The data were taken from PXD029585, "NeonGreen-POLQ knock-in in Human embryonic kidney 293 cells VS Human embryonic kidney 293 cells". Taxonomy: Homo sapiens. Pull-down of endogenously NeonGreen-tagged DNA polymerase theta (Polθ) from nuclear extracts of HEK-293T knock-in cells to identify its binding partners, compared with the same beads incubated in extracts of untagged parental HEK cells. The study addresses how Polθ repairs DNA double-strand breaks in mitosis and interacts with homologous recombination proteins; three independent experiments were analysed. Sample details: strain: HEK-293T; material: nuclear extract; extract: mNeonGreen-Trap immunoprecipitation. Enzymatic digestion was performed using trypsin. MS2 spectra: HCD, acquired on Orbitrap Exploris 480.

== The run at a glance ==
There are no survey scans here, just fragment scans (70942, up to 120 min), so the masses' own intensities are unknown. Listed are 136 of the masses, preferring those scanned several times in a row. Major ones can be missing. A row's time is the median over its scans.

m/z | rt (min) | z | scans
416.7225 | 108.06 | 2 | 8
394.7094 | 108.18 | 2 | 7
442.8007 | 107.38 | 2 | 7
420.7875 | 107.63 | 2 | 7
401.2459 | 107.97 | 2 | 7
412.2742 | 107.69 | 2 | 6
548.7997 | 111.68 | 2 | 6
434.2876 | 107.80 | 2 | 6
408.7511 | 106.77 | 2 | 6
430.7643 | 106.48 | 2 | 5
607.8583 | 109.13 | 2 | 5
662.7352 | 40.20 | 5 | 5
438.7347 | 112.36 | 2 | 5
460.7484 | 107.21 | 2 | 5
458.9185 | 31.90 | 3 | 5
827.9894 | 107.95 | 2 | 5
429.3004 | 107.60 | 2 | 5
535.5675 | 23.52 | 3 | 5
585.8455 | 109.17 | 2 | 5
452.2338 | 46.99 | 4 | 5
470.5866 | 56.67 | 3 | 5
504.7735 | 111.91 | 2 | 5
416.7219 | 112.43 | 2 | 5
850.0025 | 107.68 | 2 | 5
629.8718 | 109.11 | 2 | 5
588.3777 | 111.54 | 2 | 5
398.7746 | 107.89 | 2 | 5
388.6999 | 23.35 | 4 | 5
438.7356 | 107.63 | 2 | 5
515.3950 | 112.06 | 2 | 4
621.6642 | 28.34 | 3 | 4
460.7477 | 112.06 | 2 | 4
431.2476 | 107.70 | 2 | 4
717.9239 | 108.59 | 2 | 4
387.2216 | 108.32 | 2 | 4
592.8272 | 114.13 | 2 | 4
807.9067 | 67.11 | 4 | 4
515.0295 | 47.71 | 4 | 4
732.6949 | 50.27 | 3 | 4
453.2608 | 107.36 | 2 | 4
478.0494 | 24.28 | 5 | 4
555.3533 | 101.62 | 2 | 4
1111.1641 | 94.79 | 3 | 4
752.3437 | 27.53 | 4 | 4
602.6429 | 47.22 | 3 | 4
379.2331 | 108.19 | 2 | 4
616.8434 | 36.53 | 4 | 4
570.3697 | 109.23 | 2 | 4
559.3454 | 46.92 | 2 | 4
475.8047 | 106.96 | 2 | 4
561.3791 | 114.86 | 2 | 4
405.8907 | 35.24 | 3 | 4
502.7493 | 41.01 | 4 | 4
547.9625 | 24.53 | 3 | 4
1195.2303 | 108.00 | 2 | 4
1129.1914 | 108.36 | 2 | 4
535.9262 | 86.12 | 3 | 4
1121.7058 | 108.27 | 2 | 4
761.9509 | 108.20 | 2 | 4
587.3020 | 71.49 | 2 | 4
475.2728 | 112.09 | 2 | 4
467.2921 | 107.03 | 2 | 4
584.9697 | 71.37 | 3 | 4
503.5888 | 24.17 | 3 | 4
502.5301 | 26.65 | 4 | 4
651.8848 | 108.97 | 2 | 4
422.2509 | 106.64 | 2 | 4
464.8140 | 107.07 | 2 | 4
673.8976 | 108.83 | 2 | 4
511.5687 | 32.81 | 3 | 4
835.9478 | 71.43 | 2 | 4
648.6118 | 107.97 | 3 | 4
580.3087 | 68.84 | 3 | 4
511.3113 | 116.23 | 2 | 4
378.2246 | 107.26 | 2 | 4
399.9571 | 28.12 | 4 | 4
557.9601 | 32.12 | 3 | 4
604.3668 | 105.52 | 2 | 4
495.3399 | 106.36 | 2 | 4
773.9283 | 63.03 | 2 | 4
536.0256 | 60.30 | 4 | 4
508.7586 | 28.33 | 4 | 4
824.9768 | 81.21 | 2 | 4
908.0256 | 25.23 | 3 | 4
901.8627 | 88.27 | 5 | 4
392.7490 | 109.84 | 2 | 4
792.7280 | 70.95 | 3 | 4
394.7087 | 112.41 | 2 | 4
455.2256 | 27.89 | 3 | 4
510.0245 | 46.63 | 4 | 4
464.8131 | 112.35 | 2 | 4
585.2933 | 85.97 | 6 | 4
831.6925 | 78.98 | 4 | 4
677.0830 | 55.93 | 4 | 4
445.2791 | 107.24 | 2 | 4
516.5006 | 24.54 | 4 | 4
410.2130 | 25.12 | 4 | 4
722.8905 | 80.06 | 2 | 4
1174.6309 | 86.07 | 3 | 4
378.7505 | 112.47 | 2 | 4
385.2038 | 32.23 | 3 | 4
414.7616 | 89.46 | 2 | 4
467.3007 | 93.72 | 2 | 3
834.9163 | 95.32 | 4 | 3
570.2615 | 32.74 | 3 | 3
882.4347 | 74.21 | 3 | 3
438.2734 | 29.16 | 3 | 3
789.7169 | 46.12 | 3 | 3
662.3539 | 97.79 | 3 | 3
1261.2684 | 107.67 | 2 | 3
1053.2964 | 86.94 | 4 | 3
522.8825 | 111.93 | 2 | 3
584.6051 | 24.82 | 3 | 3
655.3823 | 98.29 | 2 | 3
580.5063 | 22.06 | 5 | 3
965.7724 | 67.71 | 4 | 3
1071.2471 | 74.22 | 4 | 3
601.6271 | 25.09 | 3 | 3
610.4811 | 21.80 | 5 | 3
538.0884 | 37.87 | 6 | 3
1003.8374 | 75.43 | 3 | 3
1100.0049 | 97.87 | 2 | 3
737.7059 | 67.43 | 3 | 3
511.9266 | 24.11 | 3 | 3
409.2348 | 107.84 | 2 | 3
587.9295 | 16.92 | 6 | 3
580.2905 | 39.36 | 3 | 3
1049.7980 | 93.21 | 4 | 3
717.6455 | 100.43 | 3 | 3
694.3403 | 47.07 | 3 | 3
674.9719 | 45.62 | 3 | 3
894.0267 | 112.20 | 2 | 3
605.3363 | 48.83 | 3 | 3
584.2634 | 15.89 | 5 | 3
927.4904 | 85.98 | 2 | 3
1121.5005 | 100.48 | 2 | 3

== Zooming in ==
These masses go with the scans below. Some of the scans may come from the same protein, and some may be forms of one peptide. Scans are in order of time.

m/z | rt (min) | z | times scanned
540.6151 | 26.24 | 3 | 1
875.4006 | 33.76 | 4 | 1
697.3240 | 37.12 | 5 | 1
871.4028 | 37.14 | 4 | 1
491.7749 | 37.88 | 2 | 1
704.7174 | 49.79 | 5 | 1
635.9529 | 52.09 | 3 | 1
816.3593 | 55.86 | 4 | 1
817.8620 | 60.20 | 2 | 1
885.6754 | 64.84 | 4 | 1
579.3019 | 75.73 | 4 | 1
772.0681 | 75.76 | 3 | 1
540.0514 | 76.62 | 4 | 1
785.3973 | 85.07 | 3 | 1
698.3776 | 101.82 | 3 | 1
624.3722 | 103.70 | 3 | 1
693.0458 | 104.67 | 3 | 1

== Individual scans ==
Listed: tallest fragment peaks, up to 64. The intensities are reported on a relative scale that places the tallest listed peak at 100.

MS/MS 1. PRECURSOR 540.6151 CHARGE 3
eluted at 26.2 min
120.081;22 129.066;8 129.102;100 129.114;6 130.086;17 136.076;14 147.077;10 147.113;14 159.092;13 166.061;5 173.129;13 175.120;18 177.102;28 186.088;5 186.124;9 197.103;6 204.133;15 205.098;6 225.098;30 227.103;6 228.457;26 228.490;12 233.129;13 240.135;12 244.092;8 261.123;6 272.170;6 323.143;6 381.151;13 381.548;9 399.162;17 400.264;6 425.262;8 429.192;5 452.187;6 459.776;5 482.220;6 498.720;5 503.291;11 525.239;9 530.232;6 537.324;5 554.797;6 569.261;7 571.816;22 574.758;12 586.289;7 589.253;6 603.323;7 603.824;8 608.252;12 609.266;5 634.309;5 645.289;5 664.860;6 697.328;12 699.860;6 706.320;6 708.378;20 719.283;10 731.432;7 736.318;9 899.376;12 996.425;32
Putative IDs:
- GFSWHSHLVTHRR	99%
Source protein: Transcriptional repressor RHIT (ZNF205, O95201)
Matched peaks: 120.081 -> immonium F; 129.114 -> immonium R; 159.092 -> immonium W; 175.120 -> y(1); 177.102 -> a(2); 205.098 -> b(2); 459.776 -> y(7)^2; 503.291 -> y(8)^2; 571.816 -> y(9)^2; 664.860 -> y(10)^2; 699.860 -> y(11)-NH3^2; 708.378 -> y(11)^2

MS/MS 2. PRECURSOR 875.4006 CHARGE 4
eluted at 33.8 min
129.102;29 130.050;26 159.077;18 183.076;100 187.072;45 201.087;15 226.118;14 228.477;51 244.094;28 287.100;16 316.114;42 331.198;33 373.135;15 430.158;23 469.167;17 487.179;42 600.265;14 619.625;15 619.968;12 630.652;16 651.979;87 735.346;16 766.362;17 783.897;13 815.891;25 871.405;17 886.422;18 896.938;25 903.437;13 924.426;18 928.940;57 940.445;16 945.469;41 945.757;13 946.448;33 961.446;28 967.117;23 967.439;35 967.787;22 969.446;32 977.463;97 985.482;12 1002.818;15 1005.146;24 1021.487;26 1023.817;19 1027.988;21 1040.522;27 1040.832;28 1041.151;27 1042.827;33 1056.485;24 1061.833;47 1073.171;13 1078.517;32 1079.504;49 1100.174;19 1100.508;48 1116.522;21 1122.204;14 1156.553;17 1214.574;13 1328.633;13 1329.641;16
Putative IDs:
- [+42.0106]-SADGGGIQDTQDKETPPEVPDRGHPHQEM[+15.9949]PSK	99%
Source protein: Transcriptional repressor RHIT (ZNF205, O95201)
Matched peaks: 129.102 -> y(1)-H2O; 130.050 -> b(1); 159.077 -> internal-AD-CO; 183.076 -> b(2)-H2O; 187.072 -> internal-AD; 201.087 -> b(2); 244.094 -> internal-QD; 287.100 -> internal-DGGG; 316.114 -> b(3); 331.198 -> y(3); 373.135 -> b(4); 430.158 -> b(5); 469.167 -> b(6)-H2O; 487.179 -> b(6); 600.265 -> b(7); 619.625 -> y(16)^3; 651.979 -> y(17)^3; 766.362 -> y(13)^2; 783.897 -> y(14)-CH4SO^2; 815.891 -> y(14)^2; 871.405 -> y(15)-H2O^2; 896.938 -> y(16)-CH4SO^2; 924.426 -> y(24)^3; 928.940 -> y(16)^2; 945.469 -> y(17)-CH4SO^2; 967.117 -> y(25)^3; 969.446 -> y(8); 977.463 -> y(17)^2; 1023.817 -> y(27)^3; 1027.988 -> y(18)^2; 1042.827 -> y(28)^3; 1061.833 -> y(29)^3; 1100.174 -> y(30)^3; 1100.508 -> y(30)^3 isotope; 1156.553 -> y(20)^2; 1328.633 -> y(23)^2

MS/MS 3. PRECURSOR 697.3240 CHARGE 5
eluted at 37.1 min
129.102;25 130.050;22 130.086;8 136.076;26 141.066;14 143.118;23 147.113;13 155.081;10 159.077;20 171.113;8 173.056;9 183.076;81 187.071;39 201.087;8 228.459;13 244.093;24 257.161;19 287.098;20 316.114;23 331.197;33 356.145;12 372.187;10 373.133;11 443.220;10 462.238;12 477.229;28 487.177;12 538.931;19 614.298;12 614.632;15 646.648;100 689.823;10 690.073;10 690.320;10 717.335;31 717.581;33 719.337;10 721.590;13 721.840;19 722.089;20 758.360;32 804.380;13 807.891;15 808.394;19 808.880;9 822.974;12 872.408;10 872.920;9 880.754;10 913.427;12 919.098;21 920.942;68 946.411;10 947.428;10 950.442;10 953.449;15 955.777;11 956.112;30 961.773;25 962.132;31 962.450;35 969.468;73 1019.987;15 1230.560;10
Relative to scan 2, this peptide measures about 15.99 Da lighter. Shared peaks include that scan's b(1), b(2), b(3), b(4), b(6) and y(3). Shifted by that mass, divided by the ion's charge: scan 2's y(8) to 953.449, y(13)^2 to 758.360, y(14)^2 to 807.891, y(16)^2 to 920.942, y(16)^3 to 614.298.
Putative IDs:
- [+42.0106]-SADGGGIQDTQDKETPPEVPDRGHPHQEMPSK	99%
Source protein: Transcriptional repressor RHIT (ZNF205, O95201)
Matched peaks: 129.102 -> y(1)-H2O; 130.050 -> b(1); 130.086 -> y(1)-NH3; 143.118 -> internal-GI-CO; 147.113 -> y(1); 159.077 -> internal-AD-CO; 171.113 -> internal-GI; 173.056 -> internal-DG; 183.076 -> b(2)-H2O; 187.071 -> internal-AD; 201.087 -> b(2); 244.093 -> internal-QD; 287.098 -> internal-DGGG; 316.114 -> b(3); 331.197 -> y(3); 372.187 -> internal-QDK; 373.133 -> b(4); 462.238 -> y(4); 477.229 -> y(8)^2; 487.177 -> b(6); 538.931 -> y(14)^3; 614.298 -> y(16)^3; 614.632 -> y(16)^3 isotope; 646.648 -> y(17)^3; 719.337 -> y(6); 758.360 -> y(13)^2; 804.380 -> y(21)^3; 807.891 -> y(14)^2; 808.394 -> y(14)^2 isotope; 872.408 -> y(15)^2; 880.754 -> y(23)^3; 919.098 -> y(24)^3; 920.942 -> y(16)^2; 953.449 -> y(8); 961.773 -> y(25)^3; 969.468 -> y(17)^2; 1019.987 -> y(18)^2

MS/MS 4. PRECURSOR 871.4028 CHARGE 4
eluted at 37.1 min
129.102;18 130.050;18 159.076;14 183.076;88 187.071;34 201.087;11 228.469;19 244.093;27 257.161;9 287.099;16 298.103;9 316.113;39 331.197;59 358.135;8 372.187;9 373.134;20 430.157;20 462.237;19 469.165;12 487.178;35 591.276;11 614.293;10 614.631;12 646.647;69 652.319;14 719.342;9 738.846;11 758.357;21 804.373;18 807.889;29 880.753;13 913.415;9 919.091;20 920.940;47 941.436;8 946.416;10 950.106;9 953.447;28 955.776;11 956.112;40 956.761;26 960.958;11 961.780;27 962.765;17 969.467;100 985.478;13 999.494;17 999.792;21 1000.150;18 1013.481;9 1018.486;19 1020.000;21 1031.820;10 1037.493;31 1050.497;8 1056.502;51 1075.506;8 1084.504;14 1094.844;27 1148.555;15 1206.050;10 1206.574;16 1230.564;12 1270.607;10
Same neutral mass as scan 3, in a different charge state and at about the same time. The peaks in common include scan 3's y(16)^3, y(17)^2, y(17)^3, y(18)^2, y(21)^3, y(23)^3, y(24)^3 and y(25)^3.
Putative IDs:
- [+42.0106]-SADGGGIQDTQDKETPPEVPDRGHPHQEMPSK	99%
Source protein: Transcriptional repressor RHIT (ZNF205, O95201)
Matched peaks: 129.102 -> y(1)-H2O; 130.050 -> b(1); 159.076 -> internal-AD-CO; 183.076 -> b(2)-H2O; 187.071 -> internal-AD; 201.087 -> b(2); 244.093 -> internal-QD; 287.099 -> internal-DGGG; 298.103 -> b(3)-H2O; 316.113 -> b(3); 331.197 -> y(3); 372.187 -> internal-QDK; 373.134 -> b(4); 430.157 -> b(5); 462.237 -> y(4); 469.165 -> b(6)-H2O; 487.178 -> b(6); 591.276 -> y(5); 614.293 -> y(16)^3; 614.631 -> y(16)^3 isotope; 646.647 -> y(17)^3; 652.319 -> y(11)^2; 719.342 -> y(6); 758.357 -> y(13)^2; 804.373 -> y(21)^3; 807.889 -> y(14)^2; 880.753 -> y(23)^3; 919.091 -> y(24)^3; 920.940 -> y(16)^2; 953.447 -> y(8); 960.958 -> y(17)-NH3^2; 961.780 -> y(25)^3; 969.467 -> y(17)^2; 999.494 -> y(26)^3; 1018.486 -> y(27)^3; 1020.000 -> y(18)^2; 1037.493 -> y(28)^3; 1056.502 -> y(29)^3; 1075.506 -> y(19)-H2O^2; 1084.504 -> y(19)^2; 1094.844 -> y(30)^3; 1148.555 -> y(20)^2

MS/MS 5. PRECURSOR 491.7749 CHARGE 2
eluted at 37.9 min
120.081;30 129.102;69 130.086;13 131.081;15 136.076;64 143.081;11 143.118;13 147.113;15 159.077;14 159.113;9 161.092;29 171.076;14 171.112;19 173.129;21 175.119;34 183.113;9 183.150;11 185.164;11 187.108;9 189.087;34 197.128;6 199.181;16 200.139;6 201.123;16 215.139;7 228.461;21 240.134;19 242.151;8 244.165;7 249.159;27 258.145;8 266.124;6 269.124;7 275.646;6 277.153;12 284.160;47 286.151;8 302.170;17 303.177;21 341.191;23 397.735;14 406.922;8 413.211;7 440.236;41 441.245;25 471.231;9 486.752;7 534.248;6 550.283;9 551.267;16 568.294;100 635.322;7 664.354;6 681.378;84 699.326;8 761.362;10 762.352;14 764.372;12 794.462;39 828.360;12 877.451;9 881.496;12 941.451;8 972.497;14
Putative IDs:
- STLIQHQR	70%
- STIIQHQR	30%
Source protein: Transcriptional repressor RHIT (ZNF205, O95201) (or a close relative)
Matched peaks for the first candidate: 161.092 -> a(2); 171.076 -> b(2)-H2O; 175.119 -> y(1); 189.087 -> b(2); 197.128 -> internal-TL-H2O; 215.139 -> internal-TL; 242.151 -> internal-IQ; 266.124 -> internal-QH; 284.160 -> b(3)-H2O; 286.151 -> y(2)-NH3; 302.170 -> b(3); 303.177 -> y(2); 341.191 -> y(5)^2; 397.735 -> y(6)^2; 440.236 -> y(3); 550.283 -> y(4)-H2O; 551.267 -> y(4)-NH3; 568.294 -> y(4); 664.354 -> y(5)-NH3; 681.378 -> y(5); 794.462 -> y(6)
Probable second peptide in the scan: ASVLYIEGHM[+15.9949]NPK (3+, m/z 492.25): 147.113 -> y(1); 159.077 -> b(2); 244.165 -> y(2); 258.145 -> b(3); 699.326 -> y(6); 828.360 -> y(7); 941.451 -> y(8)

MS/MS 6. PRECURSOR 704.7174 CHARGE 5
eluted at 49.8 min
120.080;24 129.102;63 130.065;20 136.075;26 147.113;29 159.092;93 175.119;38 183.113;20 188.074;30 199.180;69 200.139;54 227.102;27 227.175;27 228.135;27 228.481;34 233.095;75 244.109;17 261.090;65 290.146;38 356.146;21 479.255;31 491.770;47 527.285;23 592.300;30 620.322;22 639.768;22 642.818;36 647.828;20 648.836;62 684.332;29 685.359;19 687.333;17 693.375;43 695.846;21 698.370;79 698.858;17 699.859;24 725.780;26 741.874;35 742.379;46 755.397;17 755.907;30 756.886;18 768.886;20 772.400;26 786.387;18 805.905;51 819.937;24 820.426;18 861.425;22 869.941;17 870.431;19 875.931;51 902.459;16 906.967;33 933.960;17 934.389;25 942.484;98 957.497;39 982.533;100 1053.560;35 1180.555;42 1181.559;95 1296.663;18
Putative IDs:
- MEPEEPHSEGASQEDGAQGAWGWAPLSHGSKEK	90%
Source protein: Transcriptional repressor RHIT (ZNF205, O95201)
Matched peaks: 129.102 -> y(1)-H2O; 147.113 -> y(1); 159.092 -> immonium W; 233.095 -> a(2); 261.090 -> b(2); 356.146 -> internal-EPE; 491.770 -> y(9)^2; 527.285 -> y(10)^2; 620.322 -> y(11)^2; 648.836 -> y(12)^2; 685.359 -> y(6); 741.874 -> y(13)^2; 742.379 -> y(13)^2 isotope; 768.886 -> y(14)-NH3^2; 772.400 -> y(7); 805.905 -> y(15)^2; 861.425 -> y(16)-NH3^2; 869.941 -> y(16)^2; 933.960 -> y(18)^2; 982.533 -> y(9); 1053.560 -> y(10); 1296.663 -> y(12)

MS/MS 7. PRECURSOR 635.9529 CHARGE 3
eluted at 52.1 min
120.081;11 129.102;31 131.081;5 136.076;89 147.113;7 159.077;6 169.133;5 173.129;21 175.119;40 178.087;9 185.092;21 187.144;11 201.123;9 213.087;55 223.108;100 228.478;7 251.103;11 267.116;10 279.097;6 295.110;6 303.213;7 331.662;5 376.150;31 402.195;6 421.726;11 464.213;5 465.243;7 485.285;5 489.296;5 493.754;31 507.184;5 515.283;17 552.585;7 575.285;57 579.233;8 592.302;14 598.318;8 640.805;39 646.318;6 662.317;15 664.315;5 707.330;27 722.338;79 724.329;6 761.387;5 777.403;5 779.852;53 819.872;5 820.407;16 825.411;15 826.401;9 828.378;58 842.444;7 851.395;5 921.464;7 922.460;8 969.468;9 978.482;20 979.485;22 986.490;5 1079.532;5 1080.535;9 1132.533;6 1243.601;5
Putative IDs:
- SYPDYMYGSPGELRDR	99%
Source protein: Homeobox protein Hox-C9 (HOXC9, P31274)
Matched peaks: 136.076 -> immonium Y; 175.119 -> y(1); 185.092 -> internal-SP; 213.087 -> internal-PD; 223.108 -> a(2); 251.103 -> b(2); 267.116 -> internal-YM-CO; 279.097 -> internal-DY; 295.110 -> internal-YM; 376.150 -> internal-YPD; 421.726 -> y(7)^2; 465.243 -> y(8)^2; 493.754 -> y(9)^2; 552.585 -> y(14)^3; 575.285 -> y(10)^2; 640.805 -> y(11)^2; 722.338 -> y(12)^2; 779.852 -> y(13)^2; 819.872 -> y(14)-NH3^2; 828.378 -> y(14)^2; 842.444 -> y(7); 969.468 -> y(9)-NH3; 986.490 -> y(9); 1132.533 -> y(10)-NH3
Probable second peptide in the scan: KGTDIM[+15.9949]YTGTLDCWRK (3+, m/z 635.31): 147.113 -> y(1); 303.213 -> y(2); 402.195 -> b(4); 489.296 -> y(3); 515.283 -> b(5); 592.302 -> y(4); 662.317 -> b(6); 707.330 -> y(5); 820.407 -> y(6); 921.464 -> y(7); 978.482 -> y(8); 1079.532 -> y(9)

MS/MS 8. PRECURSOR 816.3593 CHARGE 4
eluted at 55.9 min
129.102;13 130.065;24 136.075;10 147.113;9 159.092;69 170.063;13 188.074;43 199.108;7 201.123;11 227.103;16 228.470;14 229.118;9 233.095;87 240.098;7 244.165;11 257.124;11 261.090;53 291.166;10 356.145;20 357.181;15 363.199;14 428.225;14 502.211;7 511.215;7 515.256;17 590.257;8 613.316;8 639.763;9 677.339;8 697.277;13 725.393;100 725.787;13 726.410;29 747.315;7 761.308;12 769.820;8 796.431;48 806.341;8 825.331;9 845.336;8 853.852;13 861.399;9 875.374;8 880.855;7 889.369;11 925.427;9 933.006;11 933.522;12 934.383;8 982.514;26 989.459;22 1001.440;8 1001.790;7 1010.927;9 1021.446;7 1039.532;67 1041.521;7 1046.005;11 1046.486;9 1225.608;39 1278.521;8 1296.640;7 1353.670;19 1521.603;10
Relative to scan 6, this peptide measures about 257.14 Da lighter. Shared peaks include that scan's b(2) and y(1). Moved by the same mass, divided by the ion's charge: scan 6's y(6) to 428.225 (y(4) here), y(7) to 515.256 (y(5) here), y(9) to 725.393 (y(7) here), y(9)^2 to 363.199 (y(7)^2 here), y(10) to 796.431 (y(8) here).
Putative IDs:
- MEPEEPHSEGASQEDGAQGAWGWAPLSHGSK	90%
Source protein: Transcriptional repressor RHIT (ZNF205, O95201)
Matched peaks: 129.102 -> y(1)-H2O; 147.113 -> y(1); 159.092 -> immonium W; 199.108 -> internal-EP-CO; 201.123 -> internal-LS; 227.103 -> internal-EP; 233.095 -> a(2); 257.124 -> internal-GAQ; 261.090 -> b(2); 291.166 -> y(3); 356.145 -> internal-EPE; 363.199 -> y(7)^2; 428.225 -> y(4); 515.256 -> y(5); 590.257 -> internal-PEEPH; 613.316 -> y(11)^2; 677.339 -> y(13)^2; 725.393 -> y(7); 796.431 -> y(8); 982.514 -> y(9); 1001.440 -> y(29)^3; 1039.532 -> y(10); 1225.608 -> y(11); 1296.640 -> y(12); 1353.670 -> y(13)

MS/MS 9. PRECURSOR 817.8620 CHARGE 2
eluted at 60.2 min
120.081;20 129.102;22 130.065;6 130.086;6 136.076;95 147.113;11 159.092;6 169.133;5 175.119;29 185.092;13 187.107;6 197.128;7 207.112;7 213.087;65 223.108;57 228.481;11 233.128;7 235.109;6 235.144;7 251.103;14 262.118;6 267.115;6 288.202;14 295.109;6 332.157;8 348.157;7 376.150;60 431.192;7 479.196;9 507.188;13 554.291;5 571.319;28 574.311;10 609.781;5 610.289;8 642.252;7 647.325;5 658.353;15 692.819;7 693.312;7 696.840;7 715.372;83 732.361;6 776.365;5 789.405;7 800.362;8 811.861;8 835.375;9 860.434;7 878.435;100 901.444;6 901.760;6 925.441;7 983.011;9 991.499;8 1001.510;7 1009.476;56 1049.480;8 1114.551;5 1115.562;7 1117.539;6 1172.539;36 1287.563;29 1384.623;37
Compared with scan 7, this peptide measures about 271.13 Da lighter. The peaks in common include scan 7's b(2) and y(1). Moved by the same mass, divided by the ion's charge: that scan's y(7) to 571.319 (y(5) here), y(9) to 715.372 (y(7) here), y(14)^2 to 692.819 (y(12)^2 here).
Putative IDs:
- SYPDYMYGSPGELR	99%
Source protein: Homeobox protein Hox-C9 (HOXC9, P31274)
Matched peaks: 136.076 -> immonium Y; 175.119 -> y(1); 185.092 -> internal-SP; 213.087 -> internal-PD; 223.108 -> a(2); 251.103 -> b(2); 267.115 -> internal-YM-CO; 288.202 -> y(2); 295.109 -> internal-YM; 348.157 -> b(3); 376.150 -> internal-YPD; 507.188 -> internal-PDYM; 554.291 -> y(5)-NH3; 571.319 -> y(5); 658.353 -> y(6); 692.819 -> y(12)^2; 715.372 -> y(7); 860.434 -> y(8)-H2O; 878.435 -> y(8); 1009.476 -> y(9); 1172.539 -> y(10); 1287.563 -> y(11); 1384.623 -> y(12)

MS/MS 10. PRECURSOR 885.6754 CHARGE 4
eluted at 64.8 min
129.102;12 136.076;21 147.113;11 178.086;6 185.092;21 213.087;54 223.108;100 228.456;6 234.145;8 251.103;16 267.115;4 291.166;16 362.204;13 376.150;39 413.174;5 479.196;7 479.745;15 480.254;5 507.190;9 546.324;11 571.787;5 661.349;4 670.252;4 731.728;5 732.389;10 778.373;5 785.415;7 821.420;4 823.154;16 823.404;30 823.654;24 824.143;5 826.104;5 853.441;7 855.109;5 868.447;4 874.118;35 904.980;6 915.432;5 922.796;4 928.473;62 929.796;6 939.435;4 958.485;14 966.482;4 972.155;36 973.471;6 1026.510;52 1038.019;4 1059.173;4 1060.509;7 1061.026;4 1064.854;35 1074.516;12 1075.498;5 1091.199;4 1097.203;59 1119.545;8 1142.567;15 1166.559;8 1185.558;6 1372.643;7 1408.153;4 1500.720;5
Putative IDs:
- SYPDYMYGSPGELRDRAPQTLPSPEADALAGSK	99%
Source protein: Homeobox protein Hox-C9 (HOXC9, P31274)
Matched peaks: 129.102 -> y(1)-H2O; 136.076 -> immonium Y; 147.113 -> y(1); 185.092 -> internal-SP; 213.087 -> internal-PD; 223.108 -> a(2); 234.145 -> y(2); 251.103 -> b(2); 291.166 -> y(3); 362.204 -> y(4); 376.150 -> internal-YPD; 479.745 -> y(10)^2; 507.190 -> internal-PDYM; 546.324 -> y(6); 571.787 -> y(12)^2; 661.349 -> y(7); 670.252 -> internal-PDYMY; 731.728 -> y(21)^3; 732.389 -> y(8); 823.154 -> y(31)^4; 823.404 -> y(31)^4 isotope; 823.654 -> y(31)^4 2nd isotope; 826.104 -> y(24)^3; 855.109 -> y(25)^3; 874.118 -> y(26)^3; 904.980 -> y(18)^2; 928.473 -> y(27)^3; 958.485 -> y(10); 972.155 -> y(28)^3; 1026.510 -> y(29)^3; 1064.854 -> y(30)^3; 1097.203 -> y(31)^3; 1142.567 -> y(12)

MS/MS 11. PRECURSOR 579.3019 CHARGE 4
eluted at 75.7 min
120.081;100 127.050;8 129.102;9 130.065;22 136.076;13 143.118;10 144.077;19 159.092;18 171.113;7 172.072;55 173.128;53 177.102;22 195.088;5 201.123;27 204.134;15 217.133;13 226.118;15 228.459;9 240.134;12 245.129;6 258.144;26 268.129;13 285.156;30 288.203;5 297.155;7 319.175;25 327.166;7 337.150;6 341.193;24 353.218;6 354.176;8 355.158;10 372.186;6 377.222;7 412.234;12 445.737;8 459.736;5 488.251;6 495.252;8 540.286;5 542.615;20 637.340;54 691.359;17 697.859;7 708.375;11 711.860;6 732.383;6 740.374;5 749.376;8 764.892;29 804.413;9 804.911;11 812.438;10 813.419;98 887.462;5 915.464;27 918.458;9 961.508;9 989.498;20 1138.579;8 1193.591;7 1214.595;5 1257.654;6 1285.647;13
Putative IDs:
- NGLSLGFPFSRPFWAPQAHGK	99%
Source protein: Transcriptional repressor RHIT (ZNF205, O95201)
Matched peaks: 120.081 -> immonium F; 129.102 -> y(1)-H2O; 143.118 -> internal-GL-CO; 144.077 -> a(2); 159.092 -> immonium W; 171.113 -> internal-GL; 172.072 -> b(2); 173.128 -> internal-LS-CO; 195.088 -> internal-HG; 201.123 -> internal-LS; 204.134 -> y(2); 217.133 -> internal-FP-CO; 226.118 -> internal-PQ; 240.134 -> internal-GLS-H2O; 245.129 -> internal-FP; 258.144 -> internal-GLS; 268.129 -> b(3)-NH3; 285.156 -> b(3); 297.155 -> internal-APQ; 319.175 -> y(6)^2; 341.193 -> y(3); 354.176 -> b(4)-H2O; 355.158 -> b(4)-NH3; 372.186 -> b(4); 412.234 -> y(4); 540.286 -> y(5); 542.615 -> y(14)^3; 637.340 -> y(6); 691.359 -> y(12)^2; 708.375 -> y(7); 732.383 -> internal-PFSRPF; 764.892 -> y(13)^2; 804.413 -> y(14)-H2O^2; 804.911 -> y(14)-NH3^2; 813.419 -> y(14)^2; 915.464 -> y(16)^2; 1138.579 -> y(10)

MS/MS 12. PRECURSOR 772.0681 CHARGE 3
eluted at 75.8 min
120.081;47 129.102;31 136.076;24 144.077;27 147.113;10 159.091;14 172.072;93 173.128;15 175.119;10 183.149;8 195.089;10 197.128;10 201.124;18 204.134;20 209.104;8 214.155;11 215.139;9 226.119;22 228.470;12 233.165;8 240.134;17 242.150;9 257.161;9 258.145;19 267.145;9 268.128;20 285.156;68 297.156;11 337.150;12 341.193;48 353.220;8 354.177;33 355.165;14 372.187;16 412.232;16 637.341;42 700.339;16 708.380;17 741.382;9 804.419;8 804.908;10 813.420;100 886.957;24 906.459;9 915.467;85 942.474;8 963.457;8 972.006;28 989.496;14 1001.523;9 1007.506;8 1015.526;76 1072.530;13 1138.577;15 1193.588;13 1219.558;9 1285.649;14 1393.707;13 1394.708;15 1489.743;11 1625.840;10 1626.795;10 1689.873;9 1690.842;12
The same neutral mass as scan 11, at another charge and at about the same time. Recurring here: that scan's y(2), y(3), y(4), y(6), y(7), y(10), y(14)^2 and y(16)^2.
Putative IDs:
- NGLSLGFPFSRPFWAPQAHGK	99%
Source protein: Transcriptional repressor RHIT (ZNF205, O95201)
Matched peaks: 120.081 -> immonium F; 129.102 -> y(1)-H2O; 144.077 -> a(2); 147.113 -> y(1); 159.091 -> immonium W; 172.072 -> b(2); 173.128 -> internal-LS-CO; 195.089 -> internal-HG; 201.124 -> internal-LS; 204.134 -> y(2); 209.104 -> internal-AH; 226.119 -> internal-PQ; 240.134 -> internal-GLS-H2O; 257.161 -> a(3); 258.145 -> internal-GLS; 267.145 -> b(3)-H2O; 268.128 -> b(3)-NH3; 285.156 -> b(3); 297.156 -> internal-APQ; 341.193 -> y(3); 354.177 -> b(4)-H2O; 355.165 -> b(4)-NH3; 372.187 -> b(4); 412.232 -> y(4); 637.341 -> y(6); 708.380 -> y(7); 804.419 -> y(14)-H2O^2; 804.908 -> y(14)-NH3^2; 813.420 -> y(14)^2; 886.957 -> y(15)^2; 906.459 -> y(16)-H2O^2; 915.467 -> y(16)^2; 972.006 -> y(17)^2; 1015.526 -> y(18)^2; 1138.577 -> y(10); 1625.840 -> y(14)

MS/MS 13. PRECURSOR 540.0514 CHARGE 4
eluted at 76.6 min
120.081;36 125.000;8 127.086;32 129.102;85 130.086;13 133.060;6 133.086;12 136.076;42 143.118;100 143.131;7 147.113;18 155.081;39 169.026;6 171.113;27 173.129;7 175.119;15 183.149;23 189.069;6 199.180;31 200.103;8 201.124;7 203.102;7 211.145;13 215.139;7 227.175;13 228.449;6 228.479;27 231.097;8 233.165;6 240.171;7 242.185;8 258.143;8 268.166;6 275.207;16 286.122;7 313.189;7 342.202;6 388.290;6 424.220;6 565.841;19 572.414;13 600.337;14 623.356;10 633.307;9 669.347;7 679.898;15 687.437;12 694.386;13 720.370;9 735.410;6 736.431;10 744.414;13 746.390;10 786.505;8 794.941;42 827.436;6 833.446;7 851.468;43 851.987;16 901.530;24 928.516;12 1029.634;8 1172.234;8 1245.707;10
Putative IDs:
- GLMGPLTELDTKDVDALLKK	99%
Source protein: Transcriptional adapter 3 (TADA3, O75528)
Matched peaks: 129.102 -> y(1)-H2O; 130.086 -> y(1)-NH3; 143.118 -> a(2); 147.113 -> y(1); 171.113 -> b(2); 268.166 -> internal-GPL; 275.207 -> y(2); 286.122 -> internal-MGP; 388.290 -> y(3); 565.841 -> y(10)^2; 572.414 -> y(5); 600.337 -> y(16)^3; 623.356 -> y(11)^2; 669.347 -> internal-PLTELD; 679.898 -> y(12)^2; 687.437 -> y(6); 735.410 -> y(13)-H2O^2; 744.414 -> y(13)^2; 786.505 -> y(7); 794.941 -> y(14)^2; 901.530 -> y(8); 928.516 -> y(17)^2; 1029.634 -> y(9); 1245.707 -> y(11)

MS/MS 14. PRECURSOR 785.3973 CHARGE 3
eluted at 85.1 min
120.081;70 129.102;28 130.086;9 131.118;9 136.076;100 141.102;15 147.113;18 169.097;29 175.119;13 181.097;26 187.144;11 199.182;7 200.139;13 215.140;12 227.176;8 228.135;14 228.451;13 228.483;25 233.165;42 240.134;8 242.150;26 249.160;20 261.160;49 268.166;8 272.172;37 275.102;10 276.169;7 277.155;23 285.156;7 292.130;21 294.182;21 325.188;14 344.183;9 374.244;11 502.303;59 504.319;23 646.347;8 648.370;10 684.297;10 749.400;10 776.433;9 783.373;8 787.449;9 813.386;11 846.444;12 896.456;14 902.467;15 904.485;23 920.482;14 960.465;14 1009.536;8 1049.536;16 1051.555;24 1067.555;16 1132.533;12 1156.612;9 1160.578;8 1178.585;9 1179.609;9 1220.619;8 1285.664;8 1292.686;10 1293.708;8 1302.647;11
Putative IDs:
- YQTLELEKEFLFNM[+15.9949]YLTR	90%
Source protein: Homeobox protein Hox-C9 (HOXC9, P31274) (or a close relative)
Matched peaks: 120.081 -> immonium F; 136.076 -> immonium Y; 175.119 -> y(1); 275.102 -> b(2)-NH3; 276.169 -> y(2); 292.130 -> b(2); 344.183 -> internal-TLE; 749.400 -> y(6)-CH4SO; 813.386 -> y(6); 960.465 -> y(7); 1156.612 -> y(9)-CH4SO; 1220.619 -> y(9); 1285.664 -> y(10)-CH4SO

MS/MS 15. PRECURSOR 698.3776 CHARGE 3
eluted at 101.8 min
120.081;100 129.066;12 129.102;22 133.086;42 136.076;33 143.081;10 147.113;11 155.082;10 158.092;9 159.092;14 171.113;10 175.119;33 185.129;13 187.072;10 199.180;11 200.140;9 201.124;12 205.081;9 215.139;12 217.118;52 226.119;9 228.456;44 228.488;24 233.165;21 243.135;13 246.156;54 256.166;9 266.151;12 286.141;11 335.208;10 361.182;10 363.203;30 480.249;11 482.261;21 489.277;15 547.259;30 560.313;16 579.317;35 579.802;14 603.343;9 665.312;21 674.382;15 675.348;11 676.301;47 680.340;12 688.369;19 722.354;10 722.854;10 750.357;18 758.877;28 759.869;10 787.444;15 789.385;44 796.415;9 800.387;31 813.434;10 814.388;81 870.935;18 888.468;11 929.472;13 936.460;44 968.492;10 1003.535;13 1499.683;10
Putative IDs:
- ALAMLM[+15.9949]LGAAAAGALATPPPAPT	60%
- ALAM[+15.9949]LMLGAAAAGALATPPPAPT	30%
Source protein: Transcriptional repressor RHIT (ZNF205, O95201)
Matched peaks for the first candidate: 185.129 -> b(2); 217.118 -> y(2); 256.166 -> b(3); 482.261 -> y(5); 579.317 -> y(6); 888.468 -> b(9)

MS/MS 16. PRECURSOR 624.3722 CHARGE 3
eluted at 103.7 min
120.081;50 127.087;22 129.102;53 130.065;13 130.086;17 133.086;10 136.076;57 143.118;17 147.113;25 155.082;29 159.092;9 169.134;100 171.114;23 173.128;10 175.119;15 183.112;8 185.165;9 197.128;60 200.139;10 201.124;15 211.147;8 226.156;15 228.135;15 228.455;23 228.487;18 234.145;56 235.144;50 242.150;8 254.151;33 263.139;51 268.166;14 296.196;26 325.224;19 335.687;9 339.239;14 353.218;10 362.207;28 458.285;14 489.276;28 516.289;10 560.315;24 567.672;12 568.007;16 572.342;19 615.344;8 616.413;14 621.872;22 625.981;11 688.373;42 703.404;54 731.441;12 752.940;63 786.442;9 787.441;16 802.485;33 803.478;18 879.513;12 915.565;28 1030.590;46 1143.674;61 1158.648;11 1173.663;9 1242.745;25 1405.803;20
Putative IDs:
- LGPVVYVLDLADRLISK	99%
Source protein: E3 ubiquitin-protein ligase MARCHF5 (MARCHF5, Q9NX47)
Matched peaks: 129.102 -> y(1)-H2O; 130.086 -> y(1)-NH3; 136.076 -> immonium Y; 143.118 -> a(2); 147.113 -> y(1); 171.114 -> b(2); 234.145 -> y(2); 254.151 -> internal-GPV; 268.166 -> b(3); 296.196 -> internal-PVV; 353.218 -> internal-GPVV; 362.207 -> internal-VVY; 458.285 -> y(8)^2; 567.672 -> y(15)^3; 568.007 -> y(15)^3 isotope; 572.342 -> y(10)^2; 616.413 -> y(5); 621.872 -> y(11)^2; 703.404 -> y(12)^2; 731.441 -> y(6); 752.940 -> y(13)^2; 802.485 -> y(7); 879.513 -> y(16)^2; 915.565 -> y(8); 1030.590 -> y(9); 1143.674 -> y(10); 1242.745 -> y(11); 1405.803 -> y(12)

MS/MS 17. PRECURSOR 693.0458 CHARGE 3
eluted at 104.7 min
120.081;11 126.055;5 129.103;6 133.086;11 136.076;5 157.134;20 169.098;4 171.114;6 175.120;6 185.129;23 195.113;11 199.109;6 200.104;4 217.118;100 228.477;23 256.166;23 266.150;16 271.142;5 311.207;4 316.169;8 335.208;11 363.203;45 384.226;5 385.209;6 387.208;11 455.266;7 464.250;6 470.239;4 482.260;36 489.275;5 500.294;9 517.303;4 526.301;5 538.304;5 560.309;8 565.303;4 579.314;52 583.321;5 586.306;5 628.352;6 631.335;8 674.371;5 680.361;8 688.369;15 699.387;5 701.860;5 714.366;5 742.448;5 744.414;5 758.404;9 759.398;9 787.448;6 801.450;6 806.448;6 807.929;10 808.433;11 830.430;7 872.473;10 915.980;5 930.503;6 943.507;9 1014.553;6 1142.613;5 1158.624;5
Putative IDs:
- ALAMLMLGAAAAGALATPPPAPT	99%
Source protein: Transcriptional repressor RHIT (ZNF205, O95201)
Matched peaks: 157.134 -> a(2); 169.098 -> internal-PA; 171.114 -> internal-LG; 185.129 -> b(2); 195.113 -> internal-PP; 199.109 -> y(2)-H2O; 200.104 -> internal-GAA; 217.118 -> y(2); 256.166 -> b(3); 266.150 -> internal-PPA; 271.142 -> internal-GAAA; 316.169 -> internal-LAM; 363.203 -> internal-PPPA; 385.209 -> y(4); 387.208 -> b(4); 464.250 -> y(5)-H2O; 482.260 -> y(5); 500.294 -> b(5); 579.314 -> y(6); 631.335 -> b(6); 680.361 -> y(7); 744.414 -> b(7); 801.450 -> b(8); 872.473 -> b(9); 943.507 -> b(10); 1014.553 -> b(11); 1142.613 -> b(13)

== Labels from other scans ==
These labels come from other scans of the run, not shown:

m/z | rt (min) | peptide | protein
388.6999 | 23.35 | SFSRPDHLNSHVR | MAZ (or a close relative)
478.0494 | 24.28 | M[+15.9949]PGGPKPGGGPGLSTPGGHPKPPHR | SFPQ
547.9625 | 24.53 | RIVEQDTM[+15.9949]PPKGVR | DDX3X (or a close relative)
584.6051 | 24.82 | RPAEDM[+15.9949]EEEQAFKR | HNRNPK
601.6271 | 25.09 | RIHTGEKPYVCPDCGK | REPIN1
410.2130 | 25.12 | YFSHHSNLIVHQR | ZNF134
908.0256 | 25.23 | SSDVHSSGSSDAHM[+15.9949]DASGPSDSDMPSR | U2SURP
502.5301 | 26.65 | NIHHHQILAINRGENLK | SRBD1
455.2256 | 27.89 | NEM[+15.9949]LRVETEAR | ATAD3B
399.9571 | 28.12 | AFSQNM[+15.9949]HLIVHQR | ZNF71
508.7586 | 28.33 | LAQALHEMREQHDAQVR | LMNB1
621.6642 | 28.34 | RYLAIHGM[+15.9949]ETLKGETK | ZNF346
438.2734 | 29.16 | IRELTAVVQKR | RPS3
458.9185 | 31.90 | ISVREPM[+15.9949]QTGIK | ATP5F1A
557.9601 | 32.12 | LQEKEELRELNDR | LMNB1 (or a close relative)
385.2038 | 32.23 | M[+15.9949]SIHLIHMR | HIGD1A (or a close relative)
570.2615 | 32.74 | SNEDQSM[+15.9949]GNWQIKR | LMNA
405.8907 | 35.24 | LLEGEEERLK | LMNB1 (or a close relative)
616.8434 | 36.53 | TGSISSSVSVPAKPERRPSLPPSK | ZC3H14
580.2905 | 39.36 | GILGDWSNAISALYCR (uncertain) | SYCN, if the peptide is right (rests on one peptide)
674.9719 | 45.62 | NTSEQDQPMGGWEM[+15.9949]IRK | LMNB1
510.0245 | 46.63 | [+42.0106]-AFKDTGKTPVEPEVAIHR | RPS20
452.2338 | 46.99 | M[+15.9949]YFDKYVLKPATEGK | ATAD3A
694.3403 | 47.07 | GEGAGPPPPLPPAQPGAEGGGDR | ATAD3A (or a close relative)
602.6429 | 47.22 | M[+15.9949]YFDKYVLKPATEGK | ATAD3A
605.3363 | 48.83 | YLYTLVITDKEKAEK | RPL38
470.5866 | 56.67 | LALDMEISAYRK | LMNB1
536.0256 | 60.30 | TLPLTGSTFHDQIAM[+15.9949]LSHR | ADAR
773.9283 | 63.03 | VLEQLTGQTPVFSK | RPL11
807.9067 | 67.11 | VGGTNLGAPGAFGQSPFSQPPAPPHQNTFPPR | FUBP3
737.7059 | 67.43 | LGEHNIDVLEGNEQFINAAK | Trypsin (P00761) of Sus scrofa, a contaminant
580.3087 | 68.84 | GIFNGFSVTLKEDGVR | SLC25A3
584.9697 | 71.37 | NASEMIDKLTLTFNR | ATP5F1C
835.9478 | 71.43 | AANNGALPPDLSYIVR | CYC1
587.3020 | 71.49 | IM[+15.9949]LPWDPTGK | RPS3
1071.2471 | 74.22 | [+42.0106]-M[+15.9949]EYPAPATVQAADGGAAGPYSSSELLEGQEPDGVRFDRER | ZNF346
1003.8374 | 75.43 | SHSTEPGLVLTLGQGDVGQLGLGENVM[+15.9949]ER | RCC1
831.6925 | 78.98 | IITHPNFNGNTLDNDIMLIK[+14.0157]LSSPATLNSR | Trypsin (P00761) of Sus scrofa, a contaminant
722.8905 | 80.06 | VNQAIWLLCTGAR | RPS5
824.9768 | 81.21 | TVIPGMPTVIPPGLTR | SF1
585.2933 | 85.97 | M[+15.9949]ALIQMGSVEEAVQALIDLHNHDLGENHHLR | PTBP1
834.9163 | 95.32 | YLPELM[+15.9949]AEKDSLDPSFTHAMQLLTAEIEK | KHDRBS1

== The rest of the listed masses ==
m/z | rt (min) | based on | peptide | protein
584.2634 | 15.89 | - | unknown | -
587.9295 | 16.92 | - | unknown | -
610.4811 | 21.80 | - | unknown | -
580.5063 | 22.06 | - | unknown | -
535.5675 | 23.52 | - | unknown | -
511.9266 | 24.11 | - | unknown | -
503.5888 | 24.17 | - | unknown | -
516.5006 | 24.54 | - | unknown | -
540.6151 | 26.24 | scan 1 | GFSWHSHLVTHRR | ZNF205
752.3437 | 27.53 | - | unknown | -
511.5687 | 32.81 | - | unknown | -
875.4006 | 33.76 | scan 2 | [+42.0106]-SADGGGIQDTQDKETPPEVPDRGHPHQEM[+15.9949]PSK | ZNF205
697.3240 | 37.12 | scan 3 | [+42.0106]-SADGGGIQDTQDKETPPEVPDRGHPHQEMPSK | ZNF205
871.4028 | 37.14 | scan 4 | [+42.0106]-SADGGGIQDTQDKETPPEVPDRGHPHQEMPSK | ZNF205
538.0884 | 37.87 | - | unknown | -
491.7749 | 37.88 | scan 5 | STLIQHQR (I or L uncertain) | ZNF205 (or a close relative)
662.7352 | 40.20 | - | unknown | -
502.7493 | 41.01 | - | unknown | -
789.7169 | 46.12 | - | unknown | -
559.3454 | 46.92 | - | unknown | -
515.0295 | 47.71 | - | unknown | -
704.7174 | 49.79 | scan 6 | MEPEEPHSEGASQEDGAQGAWGWAPLSHGSKEK | ZNF205
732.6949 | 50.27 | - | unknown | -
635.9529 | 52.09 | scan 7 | SYPDYMYGSPGELRDR | HOXC9
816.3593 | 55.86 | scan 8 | MEPEEPHSEGASQEDGAQGAWGWAPLSHGSK | ZNF205
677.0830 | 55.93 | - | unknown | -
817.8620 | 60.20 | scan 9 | SYPDYMYGSPGELR | HOXC9
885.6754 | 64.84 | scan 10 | SYPDYMYGSPGELRDRAPQTLPSPEADALAGSK | HOXC9
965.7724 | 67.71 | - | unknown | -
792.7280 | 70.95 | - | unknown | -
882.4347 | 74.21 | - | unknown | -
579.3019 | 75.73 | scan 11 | NGLSLGFPFSRPFWAPQAHGK | ZNF205
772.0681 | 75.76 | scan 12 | NGLSLGFPFSRPFWAPQAHGK | ZNF205
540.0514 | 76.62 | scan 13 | GLMGPLTELDTKDVDALLKK | TADA3
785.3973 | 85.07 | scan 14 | YQTLELEKEFLFNM[+15.9949]YLTR | HOXC9 (or a close relative)
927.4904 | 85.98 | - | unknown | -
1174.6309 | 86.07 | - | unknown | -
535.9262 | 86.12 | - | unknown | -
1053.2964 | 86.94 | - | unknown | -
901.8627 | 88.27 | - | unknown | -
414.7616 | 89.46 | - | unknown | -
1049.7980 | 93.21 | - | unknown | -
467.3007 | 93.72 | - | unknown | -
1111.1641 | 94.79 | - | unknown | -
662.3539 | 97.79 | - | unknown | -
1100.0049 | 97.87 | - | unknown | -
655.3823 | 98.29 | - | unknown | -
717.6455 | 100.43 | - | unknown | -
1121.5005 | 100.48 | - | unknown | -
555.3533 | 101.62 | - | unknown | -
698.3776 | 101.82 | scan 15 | ALAMLM[+15.9949]LGAAAAGALATPPPAPT (site uncertain) | ZNF205
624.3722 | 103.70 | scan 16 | LGPVVYVLDLADRLISK | MARCHF5
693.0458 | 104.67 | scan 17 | ALAMLMLGAAAAGALATPPPAPT | ZNF205
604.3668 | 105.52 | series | likely a PEG-type polymer or detergent, one of a series 44.026 Da apart in neutral mass | -
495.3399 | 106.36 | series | likely a PEG-type polymer or detergent, one of a series 44.026 Da apart in neutral mass | -
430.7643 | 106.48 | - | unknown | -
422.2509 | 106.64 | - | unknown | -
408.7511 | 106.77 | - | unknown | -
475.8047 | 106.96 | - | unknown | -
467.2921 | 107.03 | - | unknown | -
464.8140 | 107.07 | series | likely a PEG-type polymer or detergent, one of a series 44.026 Da apart in neutral mass | -
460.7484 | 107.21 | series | likely a PEG-type polymer or detergent, one of a series 44.026 Da apart in neutral mass | -
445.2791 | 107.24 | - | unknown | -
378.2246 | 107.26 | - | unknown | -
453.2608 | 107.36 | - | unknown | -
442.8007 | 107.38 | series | likely a PEG-type polymer or detergent, one of a series 44.026 Da apart in neutral mass | -
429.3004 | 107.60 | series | likely a PEG-type polymer or detergent, one of a series 44.026 Da apart in neutral mass | -
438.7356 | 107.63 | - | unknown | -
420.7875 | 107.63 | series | likely a PEG-type polymer or detergent, one of a series 44.026 Da apart in neutral mass | -
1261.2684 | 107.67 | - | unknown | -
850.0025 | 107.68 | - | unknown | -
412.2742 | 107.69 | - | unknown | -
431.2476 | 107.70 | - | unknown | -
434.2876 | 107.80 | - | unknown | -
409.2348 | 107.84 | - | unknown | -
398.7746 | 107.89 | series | likely a PEG-type polymer or detergent, one of a series 44.026 Da apart in neutral mass | -
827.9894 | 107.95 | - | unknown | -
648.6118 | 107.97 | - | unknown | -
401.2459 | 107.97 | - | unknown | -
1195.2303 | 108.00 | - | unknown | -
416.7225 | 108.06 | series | likely a PEG-type polymer or detergent, one of a series 44.026 Da apart in neutral mass | -
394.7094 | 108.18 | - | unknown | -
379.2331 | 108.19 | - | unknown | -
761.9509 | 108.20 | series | likely a PEG-type polymer or detergent, one of a series 44.026 Da apart in neutral mass | -
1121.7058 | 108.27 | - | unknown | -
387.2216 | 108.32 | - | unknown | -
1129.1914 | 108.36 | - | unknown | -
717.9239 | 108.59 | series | likely a PEG-type polymer or detergent, one of a series 44.026 Da apart in neutral mass | -
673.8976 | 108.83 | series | likely a PEG-type polymer or detergent, one of a series 44.026 Da apart in neutral mass | -
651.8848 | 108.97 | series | likely a PEG-type polymer or detergent, one of a series 44.026 Da apart in neutral mass | -
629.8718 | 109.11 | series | likely a PEG-type polymer or detergent, one of a series 44.026 Da apart in neutral mass | -
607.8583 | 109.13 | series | likely a PEG-type polymer or detergent, one of a series 44.026 Da apart in neutral mass | -
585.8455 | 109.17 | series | likely a PEG-type polymer or detergent, one of a series 44.026 Da apart in neutral mass | -
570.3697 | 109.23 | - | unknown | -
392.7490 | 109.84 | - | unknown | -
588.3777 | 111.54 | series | likely a PEG-type polymer or detergent, one of a series 44.026 Da apart in neutral mass | -
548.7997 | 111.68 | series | likely a PEG-type polymer or detergent, one of a series 44.026 Da apart in neutral mass | -
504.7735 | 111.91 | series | likely a PEG-type polymer or detergent, one of a series 44.026 Da apart in neutral mass | -
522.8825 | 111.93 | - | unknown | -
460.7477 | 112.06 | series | likely a PEG-type polymer or detergent, one of a series 44.026 Da apart in neutral mass | -
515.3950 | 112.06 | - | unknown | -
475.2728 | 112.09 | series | likely a PEG-type polymer or detergent, one of a series 44.026 Da apart in neutral mass | -
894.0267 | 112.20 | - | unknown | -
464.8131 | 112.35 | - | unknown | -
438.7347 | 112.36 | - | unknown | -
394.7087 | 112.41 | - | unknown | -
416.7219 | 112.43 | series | likely a PEG-type polymer or detergent, one of a series 44.026 Da apart in neutral mass | -
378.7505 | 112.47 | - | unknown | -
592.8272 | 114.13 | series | likely a PEG-type polymer or detergent, one of a series 44.026 Da apart in neutral mass | -
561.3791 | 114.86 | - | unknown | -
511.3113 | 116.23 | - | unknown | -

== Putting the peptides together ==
- Scans 1, 2, 3, 4, 5, 6, 8, 11, 12, 15 and 17: 7 peptides of Transcriptional repressor RHIT (ZNF205, O95201). These scans cover residues 2-33, 51-83, 157-177, 316-328, 377-384 and 532-554 of its 554 residues. 1 of the peptides could also come from a close relative.
- Scans 7, 9, 10 and 14: 4 peptides of Homeobox protein Hox-C9 (HOXC9, P31274). These scans cover residues 137-169 and 202-219 of its 260 residues. 1 of the peptides could also come from a close relative.